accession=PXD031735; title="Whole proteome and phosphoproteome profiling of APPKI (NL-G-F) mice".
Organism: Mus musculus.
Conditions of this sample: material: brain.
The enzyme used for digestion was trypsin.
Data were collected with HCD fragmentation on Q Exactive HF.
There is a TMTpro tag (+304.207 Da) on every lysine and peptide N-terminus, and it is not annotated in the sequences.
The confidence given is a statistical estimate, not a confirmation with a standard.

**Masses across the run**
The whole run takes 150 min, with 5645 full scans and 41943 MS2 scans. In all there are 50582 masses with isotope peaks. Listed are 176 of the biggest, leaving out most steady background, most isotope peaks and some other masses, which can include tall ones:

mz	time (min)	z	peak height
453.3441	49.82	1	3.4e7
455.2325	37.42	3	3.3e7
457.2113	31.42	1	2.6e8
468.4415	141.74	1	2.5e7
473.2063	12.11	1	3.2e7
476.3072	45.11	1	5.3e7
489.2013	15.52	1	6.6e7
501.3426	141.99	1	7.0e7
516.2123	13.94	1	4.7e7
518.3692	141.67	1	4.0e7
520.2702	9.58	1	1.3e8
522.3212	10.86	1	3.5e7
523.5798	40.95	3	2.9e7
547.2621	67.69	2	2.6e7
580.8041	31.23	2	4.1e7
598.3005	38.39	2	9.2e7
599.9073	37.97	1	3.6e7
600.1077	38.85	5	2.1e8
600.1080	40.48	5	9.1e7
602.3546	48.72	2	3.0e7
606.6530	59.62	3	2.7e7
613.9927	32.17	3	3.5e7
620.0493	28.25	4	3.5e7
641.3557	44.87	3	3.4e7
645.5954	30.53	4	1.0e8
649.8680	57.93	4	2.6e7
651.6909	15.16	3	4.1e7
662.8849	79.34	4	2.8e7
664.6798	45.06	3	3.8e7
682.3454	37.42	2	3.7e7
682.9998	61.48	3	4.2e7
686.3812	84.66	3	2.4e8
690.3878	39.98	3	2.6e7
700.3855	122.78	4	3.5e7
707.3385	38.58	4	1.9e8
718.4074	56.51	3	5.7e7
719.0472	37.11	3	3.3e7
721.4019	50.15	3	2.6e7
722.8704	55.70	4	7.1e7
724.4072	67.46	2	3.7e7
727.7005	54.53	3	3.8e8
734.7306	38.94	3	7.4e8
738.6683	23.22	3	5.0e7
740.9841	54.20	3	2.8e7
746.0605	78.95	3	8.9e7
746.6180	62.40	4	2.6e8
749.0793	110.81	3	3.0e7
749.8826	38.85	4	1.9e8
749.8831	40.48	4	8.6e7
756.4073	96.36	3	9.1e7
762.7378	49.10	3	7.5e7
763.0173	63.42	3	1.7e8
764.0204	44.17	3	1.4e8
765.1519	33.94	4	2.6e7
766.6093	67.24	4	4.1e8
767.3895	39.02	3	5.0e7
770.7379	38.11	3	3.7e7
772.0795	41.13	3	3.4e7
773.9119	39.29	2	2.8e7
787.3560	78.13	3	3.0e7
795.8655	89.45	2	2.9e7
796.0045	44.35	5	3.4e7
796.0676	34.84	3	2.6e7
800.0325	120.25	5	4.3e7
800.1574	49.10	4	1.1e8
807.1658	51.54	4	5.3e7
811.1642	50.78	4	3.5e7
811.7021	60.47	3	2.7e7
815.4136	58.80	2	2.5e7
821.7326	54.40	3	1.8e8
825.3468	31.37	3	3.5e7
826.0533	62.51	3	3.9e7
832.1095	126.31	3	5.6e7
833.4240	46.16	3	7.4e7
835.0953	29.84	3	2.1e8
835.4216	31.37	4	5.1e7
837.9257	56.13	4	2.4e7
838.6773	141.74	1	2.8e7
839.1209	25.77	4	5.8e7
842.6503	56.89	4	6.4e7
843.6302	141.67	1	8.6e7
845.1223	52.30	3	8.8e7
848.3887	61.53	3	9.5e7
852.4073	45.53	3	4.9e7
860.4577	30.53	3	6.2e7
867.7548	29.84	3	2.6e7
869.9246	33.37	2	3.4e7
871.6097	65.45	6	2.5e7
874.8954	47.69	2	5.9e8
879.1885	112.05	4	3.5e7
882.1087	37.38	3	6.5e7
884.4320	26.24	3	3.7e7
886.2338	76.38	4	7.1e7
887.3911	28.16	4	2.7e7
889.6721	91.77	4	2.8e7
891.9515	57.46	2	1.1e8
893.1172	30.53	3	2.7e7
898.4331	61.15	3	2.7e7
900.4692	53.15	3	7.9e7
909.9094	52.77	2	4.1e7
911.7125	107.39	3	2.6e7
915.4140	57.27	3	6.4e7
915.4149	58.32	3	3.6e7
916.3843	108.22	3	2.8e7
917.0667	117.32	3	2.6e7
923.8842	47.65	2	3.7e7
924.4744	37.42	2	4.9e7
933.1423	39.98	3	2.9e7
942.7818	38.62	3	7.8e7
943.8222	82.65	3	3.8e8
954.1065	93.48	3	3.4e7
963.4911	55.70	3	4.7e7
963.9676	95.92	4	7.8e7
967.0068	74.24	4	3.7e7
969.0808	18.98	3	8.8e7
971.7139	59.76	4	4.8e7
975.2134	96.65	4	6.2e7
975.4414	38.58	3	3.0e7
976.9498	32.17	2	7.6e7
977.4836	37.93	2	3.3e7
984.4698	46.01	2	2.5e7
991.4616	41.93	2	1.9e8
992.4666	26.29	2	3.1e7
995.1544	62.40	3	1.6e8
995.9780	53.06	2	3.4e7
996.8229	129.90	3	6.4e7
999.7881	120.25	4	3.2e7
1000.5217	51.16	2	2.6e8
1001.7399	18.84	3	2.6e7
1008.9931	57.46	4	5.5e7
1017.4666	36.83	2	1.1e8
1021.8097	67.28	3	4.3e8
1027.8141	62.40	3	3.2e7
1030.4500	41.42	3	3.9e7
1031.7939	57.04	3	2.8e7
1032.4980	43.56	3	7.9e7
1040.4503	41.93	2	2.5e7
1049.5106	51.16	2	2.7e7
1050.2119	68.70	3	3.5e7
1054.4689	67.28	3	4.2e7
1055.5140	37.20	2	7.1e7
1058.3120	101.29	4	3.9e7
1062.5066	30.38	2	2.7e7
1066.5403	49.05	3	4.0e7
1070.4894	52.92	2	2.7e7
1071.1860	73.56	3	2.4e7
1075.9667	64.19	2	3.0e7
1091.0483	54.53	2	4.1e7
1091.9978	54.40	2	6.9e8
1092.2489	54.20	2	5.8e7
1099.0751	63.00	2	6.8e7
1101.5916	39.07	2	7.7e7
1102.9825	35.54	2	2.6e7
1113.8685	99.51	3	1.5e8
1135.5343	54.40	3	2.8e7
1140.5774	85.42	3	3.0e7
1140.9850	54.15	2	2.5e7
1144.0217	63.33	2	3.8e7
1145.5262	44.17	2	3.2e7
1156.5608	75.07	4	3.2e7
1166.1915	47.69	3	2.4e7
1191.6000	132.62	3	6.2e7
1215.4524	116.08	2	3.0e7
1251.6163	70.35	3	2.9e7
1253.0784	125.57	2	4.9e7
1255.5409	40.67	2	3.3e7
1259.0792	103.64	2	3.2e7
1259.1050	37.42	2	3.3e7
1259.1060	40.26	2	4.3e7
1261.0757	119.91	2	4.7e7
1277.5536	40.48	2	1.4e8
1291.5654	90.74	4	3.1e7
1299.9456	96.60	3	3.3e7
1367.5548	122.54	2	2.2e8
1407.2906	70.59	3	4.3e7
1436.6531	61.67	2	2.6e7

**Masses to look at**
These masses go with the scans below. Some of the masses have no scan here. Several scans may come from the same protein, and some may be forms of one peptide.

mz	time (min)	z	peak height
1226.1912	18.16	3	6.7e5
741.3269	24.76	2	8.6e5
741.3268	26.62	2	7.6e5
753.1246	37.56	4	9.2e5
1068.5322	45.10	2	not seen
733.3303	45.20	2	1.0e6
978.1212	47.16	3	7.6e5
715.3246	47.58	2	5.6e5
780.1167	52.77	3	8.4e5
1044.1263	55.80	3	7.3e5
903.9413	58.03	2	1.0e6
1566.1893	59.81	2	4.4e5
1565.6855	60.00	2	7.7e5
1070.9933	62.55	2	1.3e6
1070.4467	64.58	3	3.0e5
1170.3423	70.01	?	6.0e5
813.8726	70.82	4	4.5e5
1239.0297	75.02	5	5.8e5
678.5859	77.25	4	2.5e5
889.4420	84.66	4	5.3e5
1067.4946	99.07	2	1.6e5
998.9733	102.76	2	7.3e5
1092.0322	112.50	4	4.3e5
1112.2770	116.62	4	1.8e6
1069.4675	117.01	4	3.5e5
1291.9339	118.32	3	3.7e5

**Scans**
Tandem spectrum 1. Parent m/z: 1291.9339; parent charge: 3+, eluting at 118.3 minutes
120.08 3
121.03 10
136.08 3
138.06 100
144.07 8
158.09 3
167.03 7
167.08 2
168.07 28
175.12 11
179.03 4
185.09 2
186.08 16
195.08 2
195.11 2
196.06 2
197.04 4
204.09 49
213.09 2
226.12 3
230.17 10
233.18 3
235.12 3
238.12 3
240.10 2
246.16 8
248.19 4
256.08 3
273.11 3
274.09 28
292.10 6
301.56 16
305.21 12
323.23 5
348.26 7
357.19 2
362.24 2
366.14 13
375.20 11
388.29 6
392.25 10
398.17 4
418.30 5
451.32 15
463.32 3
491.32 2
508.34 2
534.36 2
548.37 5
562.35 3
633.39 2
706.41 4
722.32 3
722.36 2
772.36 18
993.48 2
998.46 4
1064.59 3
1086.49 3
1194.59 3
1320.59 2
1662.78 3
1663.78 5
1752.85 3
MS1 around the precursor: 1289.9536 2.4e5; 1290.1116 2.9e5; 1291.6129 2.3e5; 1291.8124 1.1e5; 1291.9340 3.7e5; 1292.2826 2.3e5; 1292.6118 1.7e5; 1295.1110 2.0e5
Candidates:
1. SVSGASTGLSSS(ph)PLSSPRS(ph)PVFSFSPEPGAGDEAR as its M+2 isotope (prob. 15%)
2. SVSGASTGLSSS(ph)PLSS(ph)PRSPVFSFSPEPGAGDEAR as its M+2 isotope (prob. 10%)
3. SVSGASTGLSSSPLSS(ph)PRS(ph)PVFSFSPEPGAGDEAR as its M+2 isotope (prob. 10%)
4. SVSGASTGLS(ph)SSPLSSPRS(ph)PVFSFSPEPGAGDEAR as its M+2 isotope (prob. 5%)
The peaks do not settle the modification site.
Marked peaks for the first candidate:
y8: 772.36
whole tag: 305.21
y3: 375.20
y1: 175.12
b1: 392.25
y2: 246.16
y16 isotope: 1663.78
y10: 998.46
b5: 706.41
a2: 463.32
imm(F): 120.08
y16: 1662.78
b9: 1064.59
y1-NH3: 158.09
b2: 491.32
y3-H2O: 357.19

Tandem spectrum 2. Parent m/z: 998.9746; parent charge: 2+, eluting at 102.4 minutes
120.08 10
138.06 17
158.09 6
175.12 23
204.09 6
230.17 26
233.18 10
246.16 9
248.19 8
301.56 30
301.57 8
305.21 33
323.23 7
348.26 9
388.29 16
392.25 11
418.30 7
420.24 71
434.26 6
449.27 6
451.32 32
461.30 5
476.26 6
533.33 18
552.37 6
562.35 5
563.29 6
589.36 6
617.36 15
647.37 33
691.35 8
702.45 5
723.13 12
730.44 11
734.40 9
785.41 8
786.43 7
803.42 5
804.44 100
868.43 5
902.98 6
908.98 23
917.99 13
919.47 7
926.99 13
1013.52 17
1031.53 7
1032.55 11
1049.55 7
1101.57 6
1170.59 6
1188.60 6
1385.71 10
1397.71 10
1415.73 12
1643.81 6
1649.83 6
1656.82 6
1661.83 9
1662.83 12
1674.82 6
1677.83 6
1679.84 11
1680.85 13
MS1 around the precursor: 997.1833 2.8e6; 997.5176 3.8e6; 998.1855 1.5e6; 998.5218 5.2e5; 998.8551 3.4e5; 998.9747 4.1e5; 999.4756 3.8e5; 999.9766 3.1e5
Candidates:
1. DLNSS(ph)IDLQSFM(ox)AR (prob. 90%)
Marked peaks:
y7-CH4SO: 804.44
b1: 420.24
b3: 647.37
whole tag: 305.21
y1: 175.12
b2: 533.33
a1: 392.25
y9-CH4SO: 1032.55
imm(F): 120.08
b4: 734.40
y2: 246.16
y6-CH4SO: 691.35
b7-H3PO4: 1031.53
y8-CH4SO: 919.47
y4-CH4SO: 476.26
y1-NH3: 158.09
y5-CH4SO: 563.29
b5-H3PO4: 803.42
y7: 868.43

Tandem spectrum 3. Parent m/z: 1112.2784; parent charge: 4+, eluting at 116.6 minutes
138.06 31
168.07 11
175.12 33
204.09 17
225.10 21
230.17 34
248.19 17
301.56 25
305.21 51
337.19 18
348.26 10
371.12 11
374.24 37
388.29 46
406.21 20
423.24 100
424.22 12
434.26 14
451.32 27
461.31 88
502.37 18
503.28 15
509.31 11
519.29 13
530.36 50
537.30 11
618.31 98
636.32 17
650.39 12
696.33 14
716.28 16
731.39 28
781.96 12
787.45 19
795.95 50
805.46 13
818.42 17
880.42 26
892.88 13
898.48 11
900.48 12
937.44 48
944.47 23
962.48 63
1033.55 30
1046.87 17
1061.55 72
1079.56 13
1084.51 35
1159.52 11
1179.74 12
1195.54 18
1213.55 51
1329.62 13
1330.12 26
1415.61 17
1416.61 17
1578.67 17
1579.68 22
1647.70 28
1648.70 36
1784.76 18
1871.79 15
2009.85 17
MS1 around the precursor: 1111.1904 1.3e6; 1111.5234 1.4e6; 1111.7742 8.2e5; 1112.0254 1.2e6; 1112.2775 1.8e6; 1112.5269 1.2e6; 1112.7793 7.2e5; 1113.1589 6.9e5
Candidates:
1. S(ph)EDLSSGVPKPPAASILHSHS(ph)YSDEFGPSGTDFTR as its M+2 isotope (prob. 99%)
Marked peaks:
y3: 423.24
b3-H3PO4: 618.31
b8-H3PO4: 1061.55
b7-H3PO4: 962.48
y11: 1213.55
whole tag: 305.21
int PK: 530.36
b10-H3PO4^2+: 795.95
y9: 937.44
y15-H3PO4 isotope: 1648.70
y10: 1084.51
y1: 175.12
b4-H3PO4: 731.39
y15-H3PO4: 1647.70
y25-H3PO4^2+ isotope: 1330.12
y8: 880.42
y14 isotope: 1579.68
int HS: 225.10
y3-NH3: 406.21
y16-H3PO4: 1784.76
y11-H2O: 1195.54
int PK-CO: 502.37
int PPAA: 337.19
y13 isotope: 1416.61
b5-H3PO4: 818.42
y14: 1578.67
y13: 1415.61
b3: 716.28
b2-H3PO4: 503.28
y17-H3PO4: 1871.79
y6: 696.33
y25-H3PO4^2+: 1329.62
y16-H3PO4^2+: 892.88
int PPAAS: 424.22
b20^3+: 900.48
b8: 1159.52
int PPAASI: 537.30

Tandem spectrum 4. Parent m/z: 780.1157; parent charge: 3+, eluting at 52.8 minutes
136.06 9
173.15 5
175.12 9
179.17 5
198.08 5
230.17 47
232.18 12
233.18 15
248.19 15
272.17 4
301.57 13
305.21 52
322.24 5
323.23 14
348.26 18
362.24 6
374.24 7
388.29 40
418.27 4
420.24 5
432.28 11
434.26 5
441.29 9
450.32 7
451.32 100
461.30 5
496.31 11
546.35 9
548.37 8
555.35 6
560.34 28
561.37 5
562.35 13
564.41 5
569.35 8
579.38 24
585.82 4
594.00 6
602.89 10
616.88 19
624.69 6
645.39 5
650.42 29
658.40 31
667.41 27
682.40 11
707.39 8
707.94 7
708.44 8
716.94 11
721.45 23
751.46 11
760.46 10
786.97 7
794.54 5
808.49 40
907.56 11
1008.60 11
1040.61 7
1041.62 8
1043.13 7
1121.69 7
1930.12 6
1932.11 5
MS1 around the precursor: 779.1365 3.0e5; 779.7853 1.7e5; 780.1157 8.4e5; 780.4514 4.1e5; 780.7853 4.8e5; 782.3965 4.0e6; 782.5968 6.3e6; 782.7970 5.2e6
Candidates:
1. GKS(ph)QQLTVSAAQK (prob. 99%)
Marked peaks:
y1: 451.32
whole tag: 305.21
y5: 808.49
y3: 650.42
b5-H3PO4^2+: 560.34
b7-H3PO4^2+: 667.41
y2: 579.38
y4: 721.45
b6-H3PO4^2+: 616.88
y2-NH3: 562.35
y6: 907.56
b4-H3PO4^2+: 496.31
y7: 1008.60
b8-H3PO4^2+: 716.94
b3-H3PO4^2+: 432.28
b9-H3PO4^2+: 760.46
b7-H2O^2+: 707.39
y8: 1121.69
b1: 362.24
y2-H2O: 561.37
b2: 794.54

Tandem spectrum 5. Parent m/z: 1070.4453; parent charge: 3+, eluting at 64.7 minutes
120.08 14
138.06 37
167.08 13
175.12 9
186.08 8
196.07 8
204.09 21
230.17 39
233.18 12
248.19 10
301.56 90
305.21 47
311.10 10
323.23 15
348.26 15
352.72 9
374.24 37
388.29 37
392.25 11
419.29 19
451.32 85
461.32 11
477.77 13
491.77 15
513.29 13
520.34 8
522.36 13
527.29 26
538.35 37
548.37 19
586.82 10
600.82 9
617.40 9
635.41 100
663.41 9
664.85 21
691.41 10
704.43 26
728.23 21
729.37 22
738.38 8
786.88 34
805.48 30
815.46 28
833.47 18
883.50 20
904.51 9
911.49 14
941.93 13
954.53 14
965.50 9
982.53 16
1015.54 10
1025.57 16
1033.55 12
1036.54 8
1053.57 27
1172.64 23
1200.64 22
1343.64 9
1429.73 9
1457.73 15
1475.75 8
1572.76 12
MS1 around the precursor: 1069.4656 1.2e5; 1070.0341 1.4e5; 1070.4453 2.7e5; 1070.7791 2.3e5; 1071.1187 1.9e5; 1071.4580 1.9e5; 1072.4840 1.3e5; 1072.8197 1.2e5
Candidates:
1. RTEGYAAFQEDS(ph)S(ph)GDEAES(ph)PSK (prob. 95%)
Marked peaks:
y3: 635.41
y1: 451.32
whole tag: 305.21
y2: 538.35
b11^2+: 786.88
b7: 1053.57
b7^2+: 527.29
y4-H3PO4: 704.43
a8: 1172.64
b8: 1200.64
b10^2+: 729.37
b9^2+: 664.85
a5: 883.50
y5-H3PO4: 833.47
b6: 982.53
a7: 1025.57
b6^2+: 491.77
b10: 1457.73
b5: 911.49
a6: 954.53
imm(F): 120.08
y7-H3PO4: 1033.55
b11: 1572.76
b1: 461.32
b3: 691.41
y3-H2O: 617.40
b8^2+: 600.82
y4-H3PO4^2+: 352.72
b6-NH3: 965.50
a3: 663.41
y6-H3PO4: 904.51
a10: 1429.73
y2-H2O: 520.34
b7-NH3: 1036.54

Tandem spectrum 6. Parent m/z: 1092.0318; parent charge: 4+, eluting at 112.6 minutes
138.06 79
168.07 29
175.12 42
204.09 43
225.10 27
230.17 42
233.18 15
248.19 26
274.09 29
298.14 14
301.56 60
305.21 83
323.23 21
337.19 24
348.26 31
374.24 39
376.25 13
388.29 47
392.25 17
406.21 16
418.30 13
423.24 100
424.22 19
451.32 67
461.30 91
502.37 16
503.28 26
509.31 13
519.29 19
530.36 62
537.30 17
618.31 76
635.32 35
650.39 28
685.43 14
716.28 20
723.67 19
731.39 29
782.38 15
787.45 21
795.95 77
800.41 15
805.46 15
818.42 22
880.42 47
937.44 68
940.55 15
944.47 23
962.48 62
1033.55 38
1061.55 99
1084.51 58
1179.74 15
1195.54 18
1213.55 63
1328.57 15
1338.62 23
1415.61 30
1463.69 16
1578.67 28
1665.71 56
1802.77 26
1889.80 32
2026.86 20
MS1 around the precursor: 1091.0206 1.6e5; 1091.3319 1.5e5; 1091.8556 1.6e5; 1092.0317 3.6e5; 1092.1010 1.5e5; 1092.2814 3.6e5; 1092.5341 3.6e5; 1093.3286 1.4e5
Candidates:
1. S(ph)EDLSSGVPKPPAASILHSHSYSDEFGPSGTDFTR as its M+1 isotope (prob. 99%)
Marked peaks:
y3: 423.24
b8-H3PO4: 1061.55
whole tag: 305.21
b10-H3PO4^2+: 795.95
b3-H3PO4: 618.31
y9: 937.44
y11: 1213.55
b7-H3PO4: 962.48
int PK: 530.36
y10: 1084.51
y15: 1665.71
y8: 880.42
y1: 175.12
y17: 1889.80
y13: 1415.61
b4-H3PO4: 731.39
y14: 1578.67
int HS: 225.10
b2-H3PO4: 503.28
y16: 1802.77
int PPAA: 337.19
y25^2+: 1338.62
b5-H3PO4: 818.42
y18: 2026.86
b3: 716.28
int PPAAS: 424.22
y11-H2O: 1195.54
int PPAASI: 537.30
int PK-CO: 502.37
y3-NH3: 406.21
y12: 1328.57

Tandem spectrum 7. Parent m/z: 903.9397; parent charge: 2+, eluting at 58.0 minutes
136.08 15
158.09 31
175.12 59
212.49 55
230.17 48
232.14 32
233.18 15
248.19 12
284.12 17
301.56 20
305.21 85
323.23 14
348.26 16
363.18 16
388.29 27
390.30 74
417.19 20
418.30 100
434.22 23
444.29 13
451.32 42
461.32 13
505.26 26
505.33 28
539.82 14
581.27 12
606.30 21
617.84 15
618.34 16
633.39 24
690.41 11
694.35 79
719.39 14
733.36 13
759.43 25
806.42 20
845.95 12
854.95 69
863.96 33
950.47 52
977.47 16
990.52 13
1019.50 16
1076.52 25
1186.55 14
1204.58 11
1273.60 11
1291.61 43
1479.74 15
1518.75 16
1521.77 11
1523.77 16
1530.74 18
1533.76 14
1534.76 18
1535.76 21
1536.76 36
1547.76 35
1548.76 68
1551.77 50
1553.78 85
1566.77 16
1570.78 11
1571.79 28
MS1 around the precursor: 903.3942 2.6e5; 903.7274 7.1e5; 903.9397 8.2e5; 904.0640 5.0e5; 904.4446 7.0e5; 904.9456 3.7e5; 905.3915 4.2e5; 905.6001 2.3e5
Candidates:
1. LSQGS(ph)GSSITAAGMR (prob. 95%)
2. LSQGSGS(ph)SITAAGMR (prob. 5%)
The peaks do not settle the modification site.
Marked peaks for the first candidate:
b1: 418.30
whole tag: 305.21
a1: 390.30
prec-H3PO4^2+: 854.95
y1: 175.12
y10: 950.47
y14-H3PO4: 1291.61
y1-NH3: 158.09
b2: 505.33
y5: 505.26
b5-H3PO4: 759.43
y12-H3PO4: 1076.52
b3: 633.39
y4: 434.22
y6: 606.30
y4-NH3: 417.19
y8: 806.42
y11-H3PO4: 1019.50
y3: 363.18
y7: 719.39
b8-H3PO4: 990.52
y13-H3PO4: 1204.58
b4: 690.41

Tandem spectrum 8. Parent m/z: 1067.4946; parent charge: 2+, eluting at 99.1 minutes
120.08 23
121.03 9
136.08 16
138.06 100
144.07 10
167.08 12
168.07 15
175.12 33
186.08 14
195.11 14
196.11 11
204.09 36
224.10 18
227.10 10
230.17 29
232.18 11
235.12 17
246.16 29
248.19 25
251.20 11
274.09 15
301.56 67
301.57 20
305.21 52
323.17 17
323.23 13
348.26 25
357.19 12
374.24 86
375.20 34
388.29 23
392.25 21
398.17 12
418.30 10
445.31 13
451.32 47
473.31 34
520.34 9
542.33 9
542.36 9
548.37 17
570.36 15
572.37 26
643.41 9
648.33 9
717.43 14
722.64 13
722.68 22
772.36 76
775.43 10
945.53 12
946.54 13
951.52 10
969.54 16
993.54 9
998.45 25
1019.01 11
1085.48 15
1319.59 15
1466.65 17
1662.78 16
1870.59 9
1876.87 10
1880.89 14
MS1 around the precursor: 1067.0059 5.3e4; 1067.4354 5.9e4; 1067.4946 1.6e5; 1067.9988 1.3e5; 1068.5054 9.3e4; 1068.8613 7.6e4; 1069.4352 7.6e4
Candidates:
1. S(ph)PVFSFSPEPGAGDEAR (prob. 99%)
Marked peaks:
y8: 772.36
whole tag: 305.21
y3: 375.20
y1: 175.12
y2: 246.16
y10: 998.45
imm(F): 120.08
y14: 1466.65
y16: 1662.78
b3-H3PO4: 570.36
y13: 1319.59
y11: 1085.48
b4-H3PO4: 717.43
int PGAGD: 398.17
y3-H2O: 357.19
b6-H3PO4: 951.52

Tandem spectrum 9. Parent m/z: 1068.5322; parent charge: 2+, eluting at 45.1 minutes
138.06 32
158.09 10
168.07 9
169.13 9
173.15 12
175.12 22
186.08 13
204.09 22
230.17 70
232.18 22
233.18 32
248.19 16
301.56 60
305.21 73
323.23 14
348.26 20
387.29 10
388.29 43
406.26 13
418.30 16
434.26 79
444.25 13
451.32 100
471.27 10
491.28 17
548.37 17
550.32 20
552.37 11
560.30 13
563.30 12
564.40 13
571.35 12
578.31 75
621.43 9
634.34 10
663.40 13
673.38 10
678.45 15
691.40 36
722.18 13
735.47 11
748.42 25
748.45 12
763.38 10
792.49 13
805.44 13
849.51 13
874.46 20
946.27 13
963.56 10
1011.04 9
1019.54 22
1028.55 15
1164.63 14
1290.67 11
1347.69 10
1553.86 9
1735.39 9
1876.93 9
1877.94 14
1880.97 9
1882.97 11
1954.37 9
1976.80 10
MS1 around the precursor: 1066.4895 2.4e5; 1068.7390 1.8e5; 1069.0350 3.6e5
Candidates:
1. EGSIGGS(ph)GGSGGGGGGGLK (prob. 95%)
Marked peaks:
y1: 451.32
b1: 434.26
b3: 578.31
whole tag: 305.21
b4: 691.40
b5: 748.42
prec-H3PO4^2+: 1019.54
a3: 550.32
b7-H3PO4: 874.46
b2: 491.28
y4: 678.45
y12: 1164.63
b3-H2O: 560.30
a1: 406.26
y6: 792.49
y7: 849.51
a4: 663.40
y2: 564.40
b6: 805.44
y14-H3PO4: 1290.67
y5: 735.47
b4-H2O: 673.38
y15-H3PO4: 1347.69
y9: 963.56
y3: 621.43

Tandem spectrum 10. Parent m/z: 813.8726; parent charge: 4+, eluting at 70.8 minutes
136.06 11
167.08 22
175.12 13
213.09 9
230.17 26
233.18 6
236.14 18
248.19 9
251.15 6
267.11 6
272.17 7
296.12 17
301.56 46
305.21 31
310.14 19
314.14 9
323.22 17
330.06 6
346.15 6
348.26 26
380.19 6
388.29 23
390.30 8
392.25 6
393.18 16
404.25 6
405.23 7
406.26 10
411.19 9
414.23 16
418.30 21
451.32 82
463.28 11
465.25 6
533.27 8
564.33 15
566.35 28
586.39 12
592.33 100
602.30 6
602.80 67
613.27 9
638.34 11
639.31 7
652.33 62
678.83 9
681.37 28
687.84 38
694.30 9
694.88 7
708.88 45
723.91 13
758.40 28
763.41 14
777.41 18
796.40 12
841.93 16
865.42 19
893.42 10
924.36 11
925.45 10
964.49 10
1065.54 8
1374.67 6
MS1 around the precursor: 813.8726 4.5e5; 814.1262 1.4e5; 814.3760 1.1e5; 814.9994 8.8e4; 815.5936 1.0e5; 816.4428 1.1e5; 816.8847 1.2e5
Candidates:
1. TGEPS(ph)PPHDVLHEPPDTVS(ph)DDDK (prob. 98%)
Marked peaks:
b3: 592.33
y1: 451.32
b9-H3PO4^2+: 602.80
b10-H3PO4^2+: 652.33
b11-H3PO4^2+: 708.88
y10-H3PO4^2+: 687.84
whole tag: 305.21
y3: 681.37
y2: 566.35
b5-H3PO4: 758.40
y5-H3PO4: 865.42
int PPD: 310.14
b12-H3PO4^2+: 777.41
int PDT-H2O: 296.12
b13-H3PO4^2+: 841.93
a3: 564.33
y4: 796.40
b2: 463.28
b1: 406.26
y6-H3PO4: 964.49
int PPDT: 411.19
int PD: 213.09
int PDT: 314.14
y7-H3PO4: 1065.54
y7-H3PO4^2+: 533.27
y9-H3PO4^2+: 639.31
int HDVL: 465.25
int LH: 251.15
int LHE: 380.19
y10-H3PO4: 1374.67
int HE: 267.11

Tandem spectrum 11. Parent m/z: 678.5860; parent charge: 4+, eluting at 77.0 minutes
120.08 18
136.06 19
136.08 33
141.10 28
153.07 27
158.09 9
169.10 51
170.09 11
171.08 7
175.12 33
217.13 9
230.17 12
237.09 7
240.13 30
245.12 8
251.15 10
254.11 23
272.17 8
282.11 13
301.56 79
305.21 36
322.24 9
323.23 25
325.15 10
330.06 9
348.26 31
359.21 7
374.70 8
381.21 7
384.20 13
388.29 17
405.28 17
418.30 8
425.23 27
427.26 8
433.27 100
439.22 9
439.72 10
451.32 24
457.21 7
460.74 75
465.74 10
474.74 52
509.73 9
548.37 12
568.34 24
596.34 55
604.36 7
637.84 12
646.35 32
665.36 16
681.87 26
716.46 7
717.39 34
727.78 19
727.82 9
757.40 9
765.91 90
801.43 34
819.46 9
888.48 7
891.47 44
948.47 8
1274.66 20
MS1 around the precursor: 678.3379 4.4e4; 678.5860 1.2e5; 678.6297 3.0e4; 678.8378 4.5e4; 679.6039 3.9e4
Candidates:
1. QYS(ph)M(ox)EAAPAAPFRPSQGFLSR (prob. 90%)
Marked peaks:
b1: 433.27
y14^2+: 765.91
b2: 596.34
int AP: 169.10
y8: 891.47
whole tag: 305.21
y13^2+: 717.39
y15^2+: 801.43
imm(Y): 136.08
y1: 175.12
y11^2+: 646.35
int AAP: 240.13
int AP-CO: 141.10
y12^2+: 681.87
a2: 568.34
y11-NH3: 1274.66
imm(F): 120.08
a1: 405.28
b3-H3PO4: 665.36
y11-NH3^2+: 637.84
y1-NH3: 158.09
y14-NH3^2+: 757.40
y2-NH3: 245.12

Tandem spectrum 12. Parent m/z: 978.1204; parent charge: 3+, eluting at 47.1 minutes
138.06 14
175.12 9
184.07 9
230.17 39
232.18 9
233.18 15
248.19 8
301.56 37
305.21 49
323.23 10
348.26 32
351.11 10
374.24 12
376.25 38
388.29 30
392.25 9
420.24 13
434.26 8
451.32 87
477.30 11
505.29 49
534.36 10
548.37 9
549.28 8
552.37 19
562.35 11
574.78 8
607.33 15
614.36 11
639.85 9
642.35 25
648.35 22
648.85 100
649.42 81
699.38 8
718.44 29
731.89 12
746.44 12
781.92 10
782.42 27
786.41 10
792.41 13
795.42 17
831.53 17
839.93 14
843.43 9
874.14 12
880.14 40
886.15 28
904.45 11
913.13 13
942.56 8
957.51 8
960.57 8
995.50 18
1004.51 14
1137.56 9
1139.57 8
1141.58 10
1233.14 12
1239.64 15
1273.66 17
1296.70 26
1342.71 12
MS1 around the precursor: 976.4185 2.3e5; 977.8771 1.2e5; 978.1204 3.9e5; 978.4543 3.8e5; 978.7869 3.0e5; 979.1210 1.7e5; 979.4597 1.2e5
Candidates:
1. AEHGSGLTRT(ph)PSS(ph)EEIS(ph)PTK (prob. 50%)
2. AEHGSGLTRT(ph)PS(ph)SEEIS(ph)PTK (prob. 45%)
The peaks do not settle the modification site.
Marked peaks for the first candidate:
b10-H3PO4^2+: 648.85
y1: 451.32
y3: 649.42
whole tag: 305.21
b2: 505.29
b1: 376.25
a1: 348.26
y4-H3PO4: 718.44
b10-H3PO4: 1296.70
b3: 642.35
y2: 552.37
y5-H3PO4: 831.53
b9^2+: 607.33
a2: 477.30
a3: 614.36
y2-H2O: 534.36
b5: 786.41
b6: 843.43
b4: 699.38
y6-H3PO4: 960.57

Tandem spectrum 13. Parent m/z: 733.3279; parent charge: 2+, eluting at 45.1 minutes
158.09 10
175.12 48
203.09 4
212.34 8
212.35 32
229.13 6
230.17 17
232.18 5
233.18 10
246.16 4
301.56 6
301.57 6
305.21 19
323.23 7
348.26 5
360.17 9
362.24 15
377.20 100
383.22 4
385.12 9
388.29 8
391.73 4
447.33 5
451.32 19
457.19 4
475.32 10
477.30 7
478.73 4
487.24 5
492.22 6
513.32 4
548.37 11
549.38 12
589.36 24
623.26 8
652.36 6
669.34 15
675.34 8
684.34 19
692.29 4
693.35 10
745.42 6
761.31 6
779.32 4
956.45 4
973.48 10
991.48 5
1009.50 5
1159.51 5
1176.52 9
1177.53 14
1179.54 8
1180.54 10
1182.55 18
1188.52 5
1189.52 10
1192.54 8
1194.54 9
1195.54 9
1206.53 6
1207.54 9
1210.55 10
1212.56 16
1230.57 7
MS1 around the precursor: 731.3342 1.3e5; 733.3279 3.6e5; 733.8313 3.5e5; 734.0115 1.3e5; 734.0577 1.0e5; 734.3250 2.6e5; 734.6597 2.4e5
Candidates:
1. GLNSS(ph)MDMAR (prob. 75%)
2. GLNS(ph)SMDMAR (prob. 25%)
The peaks do not settle the modification site.
Marked peaks for the first candidate:
y3: 377.20
y1: 175.12
b3: 589.36
whole tag: 305.21
prec-H3PO4^2+: 684.34
b1: 362.24
y1-NH3: 158.09
b2: 475.32
y3-NH3: 360.17
y5: 623.26
y2-NH3: 229.13
y4: 492.22
b5-H3PO4: 745.42
a2: 447.33
b7-H3PO4: 991.48
y7-H3PO4: 779.32
y2: 246.16
y6-H3PO4: 692.29
int MA: 203.09

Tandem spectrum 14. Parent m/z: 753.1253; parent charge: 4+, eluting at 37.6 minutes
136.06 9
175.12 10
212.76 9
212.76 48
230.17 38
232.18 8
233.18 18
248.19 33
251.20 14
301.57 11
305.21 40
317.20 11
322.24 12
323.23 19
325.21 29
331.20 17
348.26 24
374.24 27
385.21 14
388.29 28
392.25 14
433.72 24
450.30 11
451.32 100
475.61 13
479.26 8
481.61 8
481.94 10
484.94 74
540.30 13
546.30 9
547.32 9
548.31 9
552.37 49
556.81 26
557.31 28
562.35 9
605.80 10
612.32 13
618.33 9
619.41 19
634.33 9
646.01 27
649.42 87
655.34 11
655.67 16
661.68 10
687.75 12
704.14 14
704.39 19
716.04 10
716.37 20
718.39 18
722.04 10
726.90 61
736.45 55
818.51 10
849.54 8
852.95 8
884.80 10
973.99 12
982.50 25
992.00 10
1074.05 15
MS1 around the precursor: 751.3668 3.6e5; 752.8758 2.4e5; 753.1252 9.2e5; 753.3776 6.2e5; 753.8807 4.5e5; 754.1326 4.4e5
Candidates:
1. RAEHGSGLTRT(ph)PSS(ph)EEISPTK as its M+1 isotope (prob. 40%)
2. RAEHGSGLTRT(ph)PS(ph)SEEISPTK as its M+1 isotope (prob. 40%)
The peaks do not settle the modification site.
Marked peaks for the first candidate:
y1: 451.32
y3: 649.42
b11-H3PO4^2+: 726.90
y4: 736.45
y2: 552.37
whole tag: 305.21
y3^2+: 325.21
b8^2+ isotope: 557.31
b8^2+: 556.81
b7-NH3: 982.50
b3^2+: 331.20
y5: 849.54

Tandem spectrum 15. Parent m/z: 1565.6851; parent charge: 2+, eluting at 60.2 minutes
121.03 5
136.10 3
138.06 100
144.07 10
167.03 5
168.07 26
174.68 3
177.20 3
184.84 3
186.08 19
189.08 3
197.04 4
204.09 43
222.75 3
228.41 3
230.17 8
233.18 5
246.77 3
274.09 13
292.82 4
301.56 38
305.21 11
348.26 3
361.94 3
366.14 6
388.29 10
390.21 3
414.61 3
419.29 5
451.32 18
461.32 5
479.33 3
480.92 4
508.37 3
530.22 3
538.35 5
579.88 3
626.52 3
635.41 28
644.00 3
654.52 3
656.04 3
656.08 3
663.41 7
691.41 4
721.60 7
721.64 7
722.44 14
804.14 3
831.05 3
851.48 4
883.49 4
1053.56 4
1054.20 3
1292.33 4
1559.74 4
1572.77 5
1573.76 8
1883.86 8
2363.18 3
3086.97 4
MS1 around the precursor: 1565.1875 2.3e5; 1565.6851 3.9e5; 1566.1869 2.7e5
Candidates:
1. RTEGYAAFQEDS(ph)S(ph)GDEAESPSK as its M+1 isotope (prob. 90%)
Marked peaks:
y3: 635.41
y1: 451.32
y4: 722.44
whole tag: 305.21
b11 isotope: 1573.76
a3: 663.41
y2: 538.35
b11: 1572.77
b1: 461.32
b3: 691.41
y5: 851.48
b7: 1053.56

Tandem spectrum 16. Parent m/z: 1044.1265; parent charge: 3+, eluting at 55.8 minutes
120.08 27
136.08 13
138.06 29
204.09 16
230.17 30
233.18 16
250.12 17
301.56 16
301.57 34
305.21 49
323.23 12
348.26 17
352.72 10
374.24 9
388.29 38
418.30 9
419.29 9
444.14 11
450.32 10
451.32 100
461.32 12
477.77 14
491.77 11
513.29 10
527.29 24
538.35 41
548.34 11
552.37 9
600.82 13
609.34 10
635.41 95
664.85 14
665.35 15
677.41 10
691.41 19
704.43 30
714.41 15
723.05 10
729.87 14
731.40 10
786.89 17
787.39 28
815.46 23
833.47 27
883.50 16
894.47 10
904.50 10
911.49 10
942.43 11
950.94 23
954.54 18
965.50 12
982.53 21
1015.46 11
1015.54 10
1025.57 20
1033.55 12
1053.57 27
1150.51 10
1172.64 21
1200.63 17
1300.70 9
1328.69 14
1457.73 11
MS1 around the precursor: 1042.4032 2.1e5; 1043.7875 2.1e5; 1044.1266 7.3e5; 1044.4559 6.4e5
Candidates:
1. RTEGYAAFQEDSS(ph)GDEAES(ph)PSK as its M+1 isotope (prob. 55%)
2. RTEGYAAFQEDS(ph)SGDEAES(ph)PSK as its M+1 isotope (prob. 45%)
The peaks do not settle the modification site.
Marked peaks for the first candidate:
y1: 451.32
y3: 635.41
whole tag: 305.21
y2: 538.35
y4-H3PO4: 704.43
b11^2+ isotope: 787.39
y5-H3PO4: 833.47
imm(F): 120.08
b7: 1053.57
b7^2+: 527.29
b15-H3PO4^2+: 950.94
b6: 982.53
a8: 1172.64
a7: 1025.57
b3: 691.41
a6: 954.54
b11^2+: 786.89
b8: 1200.63
a5: 883.50
b9^2+ isotope: 665.35
b9^2+: 664.85
b9: 1328.69
imm(Y): 136.08
b8^2+: 600.82
b1: 461.32
b6-NH3: 965.50
y7-H3PO4: 1033.55
b6^2+: 491.77
b10: 1457.73
b16-H3PO4^2+: 1015.46
b5: 911.49
b4-NH3: 731.40
b5-NH3: 894.47
y6-H3PO4: 904.50
y4-H3PO4^2+: 352.72
a9: 1300.70

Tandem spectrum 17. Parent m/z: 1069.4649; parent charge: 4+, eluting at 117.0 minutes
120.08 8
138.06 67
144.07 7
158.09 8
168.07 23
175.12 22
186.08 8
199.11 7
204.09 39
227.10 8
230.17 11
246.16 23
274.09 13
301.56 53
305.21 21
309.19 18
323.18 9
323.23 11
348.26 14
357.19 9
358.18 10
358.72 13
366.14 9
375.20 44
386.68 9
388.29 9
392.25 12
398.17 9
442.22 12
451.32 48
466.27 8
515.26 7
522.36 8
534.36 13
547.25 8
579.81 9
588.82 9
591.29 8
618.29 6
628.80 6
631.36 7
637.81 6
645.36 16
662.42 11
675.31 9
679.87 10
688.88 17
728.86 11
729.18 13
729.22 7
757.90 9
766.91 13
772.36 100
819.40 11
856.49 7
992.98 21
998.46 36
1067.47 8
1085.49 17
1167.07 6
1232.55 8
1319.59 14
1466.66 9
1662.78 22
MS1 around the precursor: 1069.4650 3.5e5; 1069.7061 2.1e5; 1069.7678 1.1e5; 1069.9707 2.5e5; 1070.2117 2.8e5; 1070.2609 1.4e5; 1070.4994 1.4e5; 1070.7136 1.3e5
Candidates:
1. SRS(ph)VSGASTGLS(ph)SSPLSS(ph)PRS(ph)PVFSFSPEPGAGDEAR (prob. 45%)
2. SRS(ph)VSGASTGLSS(ph)SPLSS(ph)PRS(ph)PVFSFSPEPGAGDEAR (prob. 35%)
3. SRS(ph)VSGASTGLS(ph)S(ph)SPLSSPRS(ph)PVFSFSPEPGAGDEAR (prob. 5%)
The peaks do not settle the modification site.
Marked peaks for the first candidate:
y8: 772.36
y3: 375.20
y10: 998.46
y2: 246.16
y16: 1662.78
y1: 175.12
whole tag: 305.21
y19-H3PO4^2+: 992.98
b3-H3PO4^2+: 309.19
y11: 1085.49
b11-H3PO4^2+: 645.36
y13: 1319.59
b4-H3PO4^2+: 358.72
b1: 392.25
b5-H2O^2+: 442.22
b12-H3PO4^2+: 728.86
b3^2+: 358.18
y3-H2O: 357.19
int PGAGD: 398.17
y7: 675.31
b10-H3PO4^2+: 588.82
y14: 1466.66
y8^2+: 386.68
b7-H3PO4^2+: 466.27
y5: 547.25
y11-H2O: 1067.47
y12: 1232.55
y1-NH3: 158.09
int PE: 227.10
imm(F): 120.08
b7^2+: 515.26
int PE-CO: 199.11
b10-H2O^2+: 628.80
b10^2+: 637.81
y6: 618.29

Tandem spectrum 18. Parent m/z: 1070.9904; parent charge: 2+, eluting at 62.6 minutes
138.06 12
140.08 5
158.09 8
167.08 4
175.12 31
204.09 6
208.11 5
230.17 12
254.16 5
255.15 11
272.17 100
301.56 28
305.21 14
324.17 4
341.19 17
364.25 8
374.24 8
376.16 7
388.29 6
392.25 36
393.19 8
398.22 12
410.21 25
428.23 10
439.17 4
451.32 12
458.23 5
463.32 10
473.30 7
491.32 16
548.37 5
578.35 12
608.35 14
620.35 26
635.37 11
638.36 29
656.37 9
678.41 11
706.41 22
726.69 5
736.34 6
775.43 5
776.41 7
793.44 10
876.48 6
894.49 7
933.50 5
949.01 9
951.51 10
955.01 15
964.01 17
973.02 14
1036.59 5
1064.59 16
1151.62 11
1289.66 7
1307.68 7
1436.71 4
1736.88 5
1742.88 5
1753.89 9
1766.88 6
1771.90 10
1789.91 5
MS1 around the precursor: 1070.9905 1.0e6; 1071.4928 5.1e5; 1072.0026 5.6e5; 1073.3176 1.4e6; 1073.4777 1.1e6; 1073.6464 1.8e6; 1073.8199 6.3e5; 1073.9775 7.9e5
Candidates:
1. SVSGASTGLSSS(ph)PLSS(ph)PR (prob. 85%)
2. SVSGASTGLSS(ph)SPLSS(ph)PR (prob. 5%)
The peaks do not settle the modification site.
Marked peaks for the first candidate:
y2: 272.17
b1: 392.25
y1: 175.12
y6-H3PO4: 638.36
b5: 706.41
y3-H3PO4: 341.19
b9: 1064.59
b2: 491.32
whole tag: 305.21
b3: 578.35
a5: 678.41
b10: 1151.62
b4: 635.37
y2-NH3: 255.15
b8: 951.51
a2: 463.32
y4-H3PO4: 428.23
b6: 793.44
a1: 364.25
y1-NH3: 158.09
b2-H2O: 473.30
b12-H3PO4: 1307.68
b7: 894.49
b7-H2O: 876.48
y6: 736.34
b8-H2O: 933.50
b6-H2O: 775.43
a9: 1036.59
y2-H2O: 254.16
y3: 439.17

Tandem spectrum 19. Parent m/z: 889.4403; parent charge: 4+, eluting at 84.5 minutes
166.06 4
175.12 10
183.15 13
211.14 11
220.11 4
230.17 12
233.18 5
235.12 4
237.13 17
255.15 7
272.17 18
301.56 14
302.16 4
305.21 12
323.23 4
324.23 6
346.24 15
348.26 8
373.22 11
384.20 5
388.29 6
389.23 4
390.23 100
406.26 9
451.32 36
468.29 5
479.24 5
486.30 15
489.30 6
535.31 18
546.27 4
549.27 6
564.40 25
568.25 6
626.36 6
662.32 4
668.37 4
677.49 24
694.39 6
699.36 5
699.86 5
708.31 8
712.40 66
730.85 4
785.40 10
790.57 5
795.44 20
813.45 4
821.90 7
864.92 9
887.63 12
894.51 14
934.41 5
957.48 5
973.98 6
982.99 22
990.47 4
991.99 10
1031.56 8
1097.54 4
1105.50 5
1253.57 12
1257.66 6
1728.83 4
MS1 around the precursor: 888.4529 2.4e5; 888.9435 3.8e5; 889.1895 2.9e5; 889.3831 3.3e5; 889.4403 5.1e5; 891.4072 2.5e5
Candidates:
1. TEPNEDDGS(ph)IKS(ph)QEDDHPIIIK as its M+2 isotope (prob. 85%)
Marked peaks:
y1: 451.32
y2: 564.40
y3: 677.49
b2: 535.31
y5: 887.63
whole tag: 305.21
b1: 406.26
b7: 1105.50
y4: 790.57
b6: 990.47

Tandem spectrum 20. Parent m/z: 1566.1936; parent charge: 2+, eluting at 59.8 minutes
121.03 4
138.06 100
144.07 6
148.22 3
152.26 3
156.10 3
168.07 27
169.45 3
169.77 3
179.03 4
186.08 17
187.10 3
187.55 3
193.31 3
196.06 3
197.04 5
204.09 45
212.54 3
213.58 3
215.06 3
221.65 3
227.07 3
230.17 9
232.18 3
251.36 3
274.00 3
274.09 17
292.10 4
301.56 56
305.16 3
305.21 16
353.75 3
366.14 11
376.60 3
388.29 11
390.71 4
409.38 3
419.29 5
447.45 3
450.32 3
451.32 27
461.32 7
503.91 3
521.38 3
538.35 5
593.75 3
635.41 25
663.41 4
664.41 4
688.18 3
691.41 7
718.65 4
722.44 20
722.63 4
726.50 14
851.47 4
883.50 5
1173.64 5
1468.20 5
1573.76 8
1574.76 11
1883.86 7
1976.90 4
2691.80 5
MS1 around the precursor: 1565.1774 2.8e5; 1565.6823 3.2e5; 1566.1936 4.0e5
Candidates:
1. RTEGYAAFQEDS(ph)S(ph)GDEAESPSK as its M+2 isotope (prob. 30%)
2. RTEGY(ph)AAFQEDS(ph)SGDEAESPSK as its M+2 isotope (prob. 30%)
3. RTEGY(ph)AAFQEDSS(ph)GDEAESPSK as its M+2 isotope (prob. 15%)
4. RT(ph)EGYAAFQEDS(ph)SGDEAESPSK as its M+2 isotope (prob. 5%)
The peaks do not settle the modification site.
Marked peaks for the first candidate:
y1: 451.32
y3: 635.41
y4: 722.44
whole tag: 305.21
b3: 691.41
b1: 461.32
y2: 538.35
y5: 851.47
a3 isotope: 664.41
a3: 663.41

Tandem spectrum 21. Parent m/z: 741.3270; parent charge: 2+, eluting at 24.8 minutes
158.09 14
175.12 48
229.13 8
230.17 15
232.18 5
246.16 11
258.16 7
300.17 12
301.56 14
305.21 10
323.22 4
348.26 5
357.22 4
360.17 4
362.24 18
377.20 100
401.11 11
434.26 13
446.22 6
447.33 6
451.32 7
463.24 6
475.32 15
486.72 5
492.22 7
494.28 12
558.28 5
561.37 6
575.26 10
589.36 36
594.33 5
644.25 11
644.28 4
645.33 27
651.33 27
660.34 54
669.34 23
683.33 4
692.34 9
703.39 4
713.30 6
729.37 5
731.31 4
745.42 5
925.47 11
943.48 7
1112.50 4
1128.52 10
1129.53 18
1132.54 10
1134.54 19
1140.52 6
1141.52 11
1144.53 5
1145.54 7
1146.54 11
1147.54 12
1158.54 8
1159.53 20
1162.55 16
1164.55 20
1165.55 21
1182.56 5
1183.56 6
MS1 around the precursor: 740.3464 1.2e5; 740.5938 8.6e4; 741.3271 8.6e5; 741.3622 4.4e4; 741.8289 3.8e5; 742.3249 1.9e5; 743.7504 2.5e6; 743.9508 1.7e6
Candidates:
1. GLNSS(ph)M(ox)DMAR (prob. 65%)
2. GLNS(ph)SM(ox)DMAR (prob. 35%)
The peaks do not settle the modification site.
Marked peaks for the first candidate:
y3: 377.20
y1: 175.12
b3: 589.36
b1: 362.24
b2: 475.32
y1-NH3: 158.09
y2: 246.16
whole tag: 305.21
y5-CH4SO: 575.26
prec-H3PO4^2+: 692.34
y2-NH3: 229.13
y4: 492.22
a3: 561.37
a2: 447.33
b5-H3PO4: 745.42
y3-NH3: 360.17

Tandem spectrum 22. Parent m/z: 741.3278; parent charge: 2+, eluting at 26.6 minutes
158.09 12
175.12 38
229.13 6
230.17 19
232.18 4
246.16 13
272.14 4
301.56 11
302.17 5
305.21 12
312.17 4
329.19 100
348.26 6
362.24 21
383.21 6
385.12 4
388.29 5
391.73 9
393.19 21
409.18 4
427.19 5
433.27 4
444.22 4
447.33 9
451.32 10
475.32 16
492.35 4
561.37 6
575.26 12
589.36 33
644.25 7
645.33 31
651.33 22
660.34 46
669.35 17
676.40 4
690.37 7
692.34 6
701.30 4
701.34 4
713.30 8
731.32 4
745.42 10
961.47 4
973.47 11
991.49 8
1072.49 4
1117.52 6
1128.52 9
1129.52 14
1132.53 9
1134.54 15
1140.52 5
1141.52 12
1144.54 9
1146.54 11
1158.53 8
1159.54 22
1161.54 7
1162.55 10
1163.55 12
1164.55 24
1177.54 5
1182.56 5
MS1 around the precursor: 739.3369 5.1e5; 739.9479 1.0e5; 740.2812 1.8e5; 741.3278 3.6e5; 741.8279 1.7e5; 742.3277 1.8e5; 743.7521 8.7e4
Candidates:
1. GLNSS(ph)MDM(ox)AR (prob. 95%)
2. GLNS(ph)SMDM(ox)AR (prob. 5%)
The peaks do not settle the modification site.
Marked peaks for the first candidate:
y3-CH4SO: 329.19
y1: 175.12
b3: 589.36
y3: 393.19
b1: 362.24
b2: 475.32
y2: 246.16
y1-NH3: 158.09
y5-CH4SO: 575.26
whole tag: 305.21
b5-H3PO4: 745.42
a2: 447.33
b7-H3PO4: 991.49
a3: 561.37
prec-H3PO4^2+: 692.34
y2-NH3: 229.13
y4-CH4SO: 444.22
b4: 676.40

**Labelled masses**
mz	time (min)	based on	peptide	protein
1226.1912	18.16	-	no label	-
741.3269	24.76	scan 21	GLNSS(ph)M(ox)DMAR (site uncertain)	Syngap1
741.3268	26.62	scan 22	GLNSS(ph)MDM(ox)AR (site uncertain)	Syngap1
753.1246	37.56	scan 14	RAEHGSGLTRT(ph)PSS(ph)EEISPTK as its M+1 isotope (only a guess)	Ralbp1, if the peptide is right
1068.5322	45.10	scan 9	EGSIGGS(ph)GGSGGGGGGGLK	Syngap1
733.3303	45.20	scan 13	GLNSS(ph)MDMAR (site uncertain)	Syngap1
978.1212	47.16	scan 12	AEHGSGLTRT(ph)PSS(ph)EEIS(ph)PTK (site uncertain)	Ralbp1
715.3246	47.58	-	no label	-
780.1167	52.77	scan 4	GKS(ph)QQLTVSAAQK	Syngap1
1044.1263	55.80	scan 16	RTEGYAAFQEDSS(ph)GDEAES(ph)PSK as its M+1 isotope (site uncertain)	Ralbp1
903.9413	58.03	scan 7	LSQGS(ph)GSSITAAGMR (site uncertain)	Syngap1
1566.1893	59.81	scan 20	RTEGYAAFQEDS(ph)S(ph)GDEAESPSK as its M+2 isotope (site uncertain)	Ralbp1
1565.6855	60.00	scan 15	RTEGYAAFQEDS(ph)S(ph)GDEAESPSK as its M+1 isotope	Ralbp1
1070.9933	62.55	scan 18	SVSGASTGLSSS(ph)PLSS(ph)PR (site uncertain)	Brsk1
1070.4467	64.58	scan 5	RTEGYAAFQEDS(ph)S(ph)GDEAES(ph)PSK	Ralbp1
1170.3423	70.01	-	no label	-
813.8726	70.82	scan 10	TGEPS(ph)PPHDVLHEPPDTVS(ph)DDDK	Ralbp1
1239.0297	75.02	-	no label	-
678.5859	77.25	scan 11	QYS(ph)M(ox)EAAPAAPFRPSQGFLSR	Syngap1
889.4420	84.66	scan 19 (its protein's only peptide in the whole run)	TEPNEDDGS(ph)IKS(ph)QEDDHPIIIK as its M+2 isotope	Bod1l (rests on one peptide)
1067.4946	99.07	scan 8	S(ph)PVFSFSPEPGAGDEAR	Brsk1
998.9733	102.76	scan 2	DLNSS(ph)IDLQSFM(ox)AR	Syngap1
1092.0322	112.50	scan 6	S(ph)EDLSSGVPKPPAASILHSHSYSDEFGPSGTDFTR as its M+1 isotope	Syngap1
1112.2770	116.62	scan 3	S(ph)EDLSSGVPKPPAASILHSHS(ph)YSDEFGPSGTDFTR as its M+2 isotope	Syngap1
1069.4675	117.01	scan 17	SRS(ph)VSGASTGLS(ph)SSPLSS(ph)PRS(ph)PVFSFSPEPGAGDEAR (site uncertain)	Brsk1
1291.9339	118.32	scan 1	SVSGASTGLSSS(ph)PLSSPRS(ph)PVFSFSPEPGAGDEAR as its M+2 isotope (only a guess)	Brsk1, if the peptide is right

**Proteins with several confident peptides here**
- Scans 2, 3, 4, 6, 7, 9, 11, 13, 21 and 22: 7 peptides of Ras/Rap GTPase-activating protein SynGAP (Syngap1, F6SEU4). These scans cover residues 115-135, 762-785, 891-905, 985-1019, 1068-1080 and 1109-1127 of its 1340 residues.
- Scans 5, 10, 12, 15, 16 and 20: 3 peptides of RalA-binding protein 1 (Ralbp1, Q62172). These scans cover residues 18-37, 44-66 and 81-102 of its 648 residues. Scan 14 may belong here too.
- Scans 8, 17 and 18: 3 peptides of Serine/threonine-protein kinase BRSK1 (Brsk1, Q5RJI5). These scans cover residues 430-466 of its 778 residues. Scan 1 may belong here too.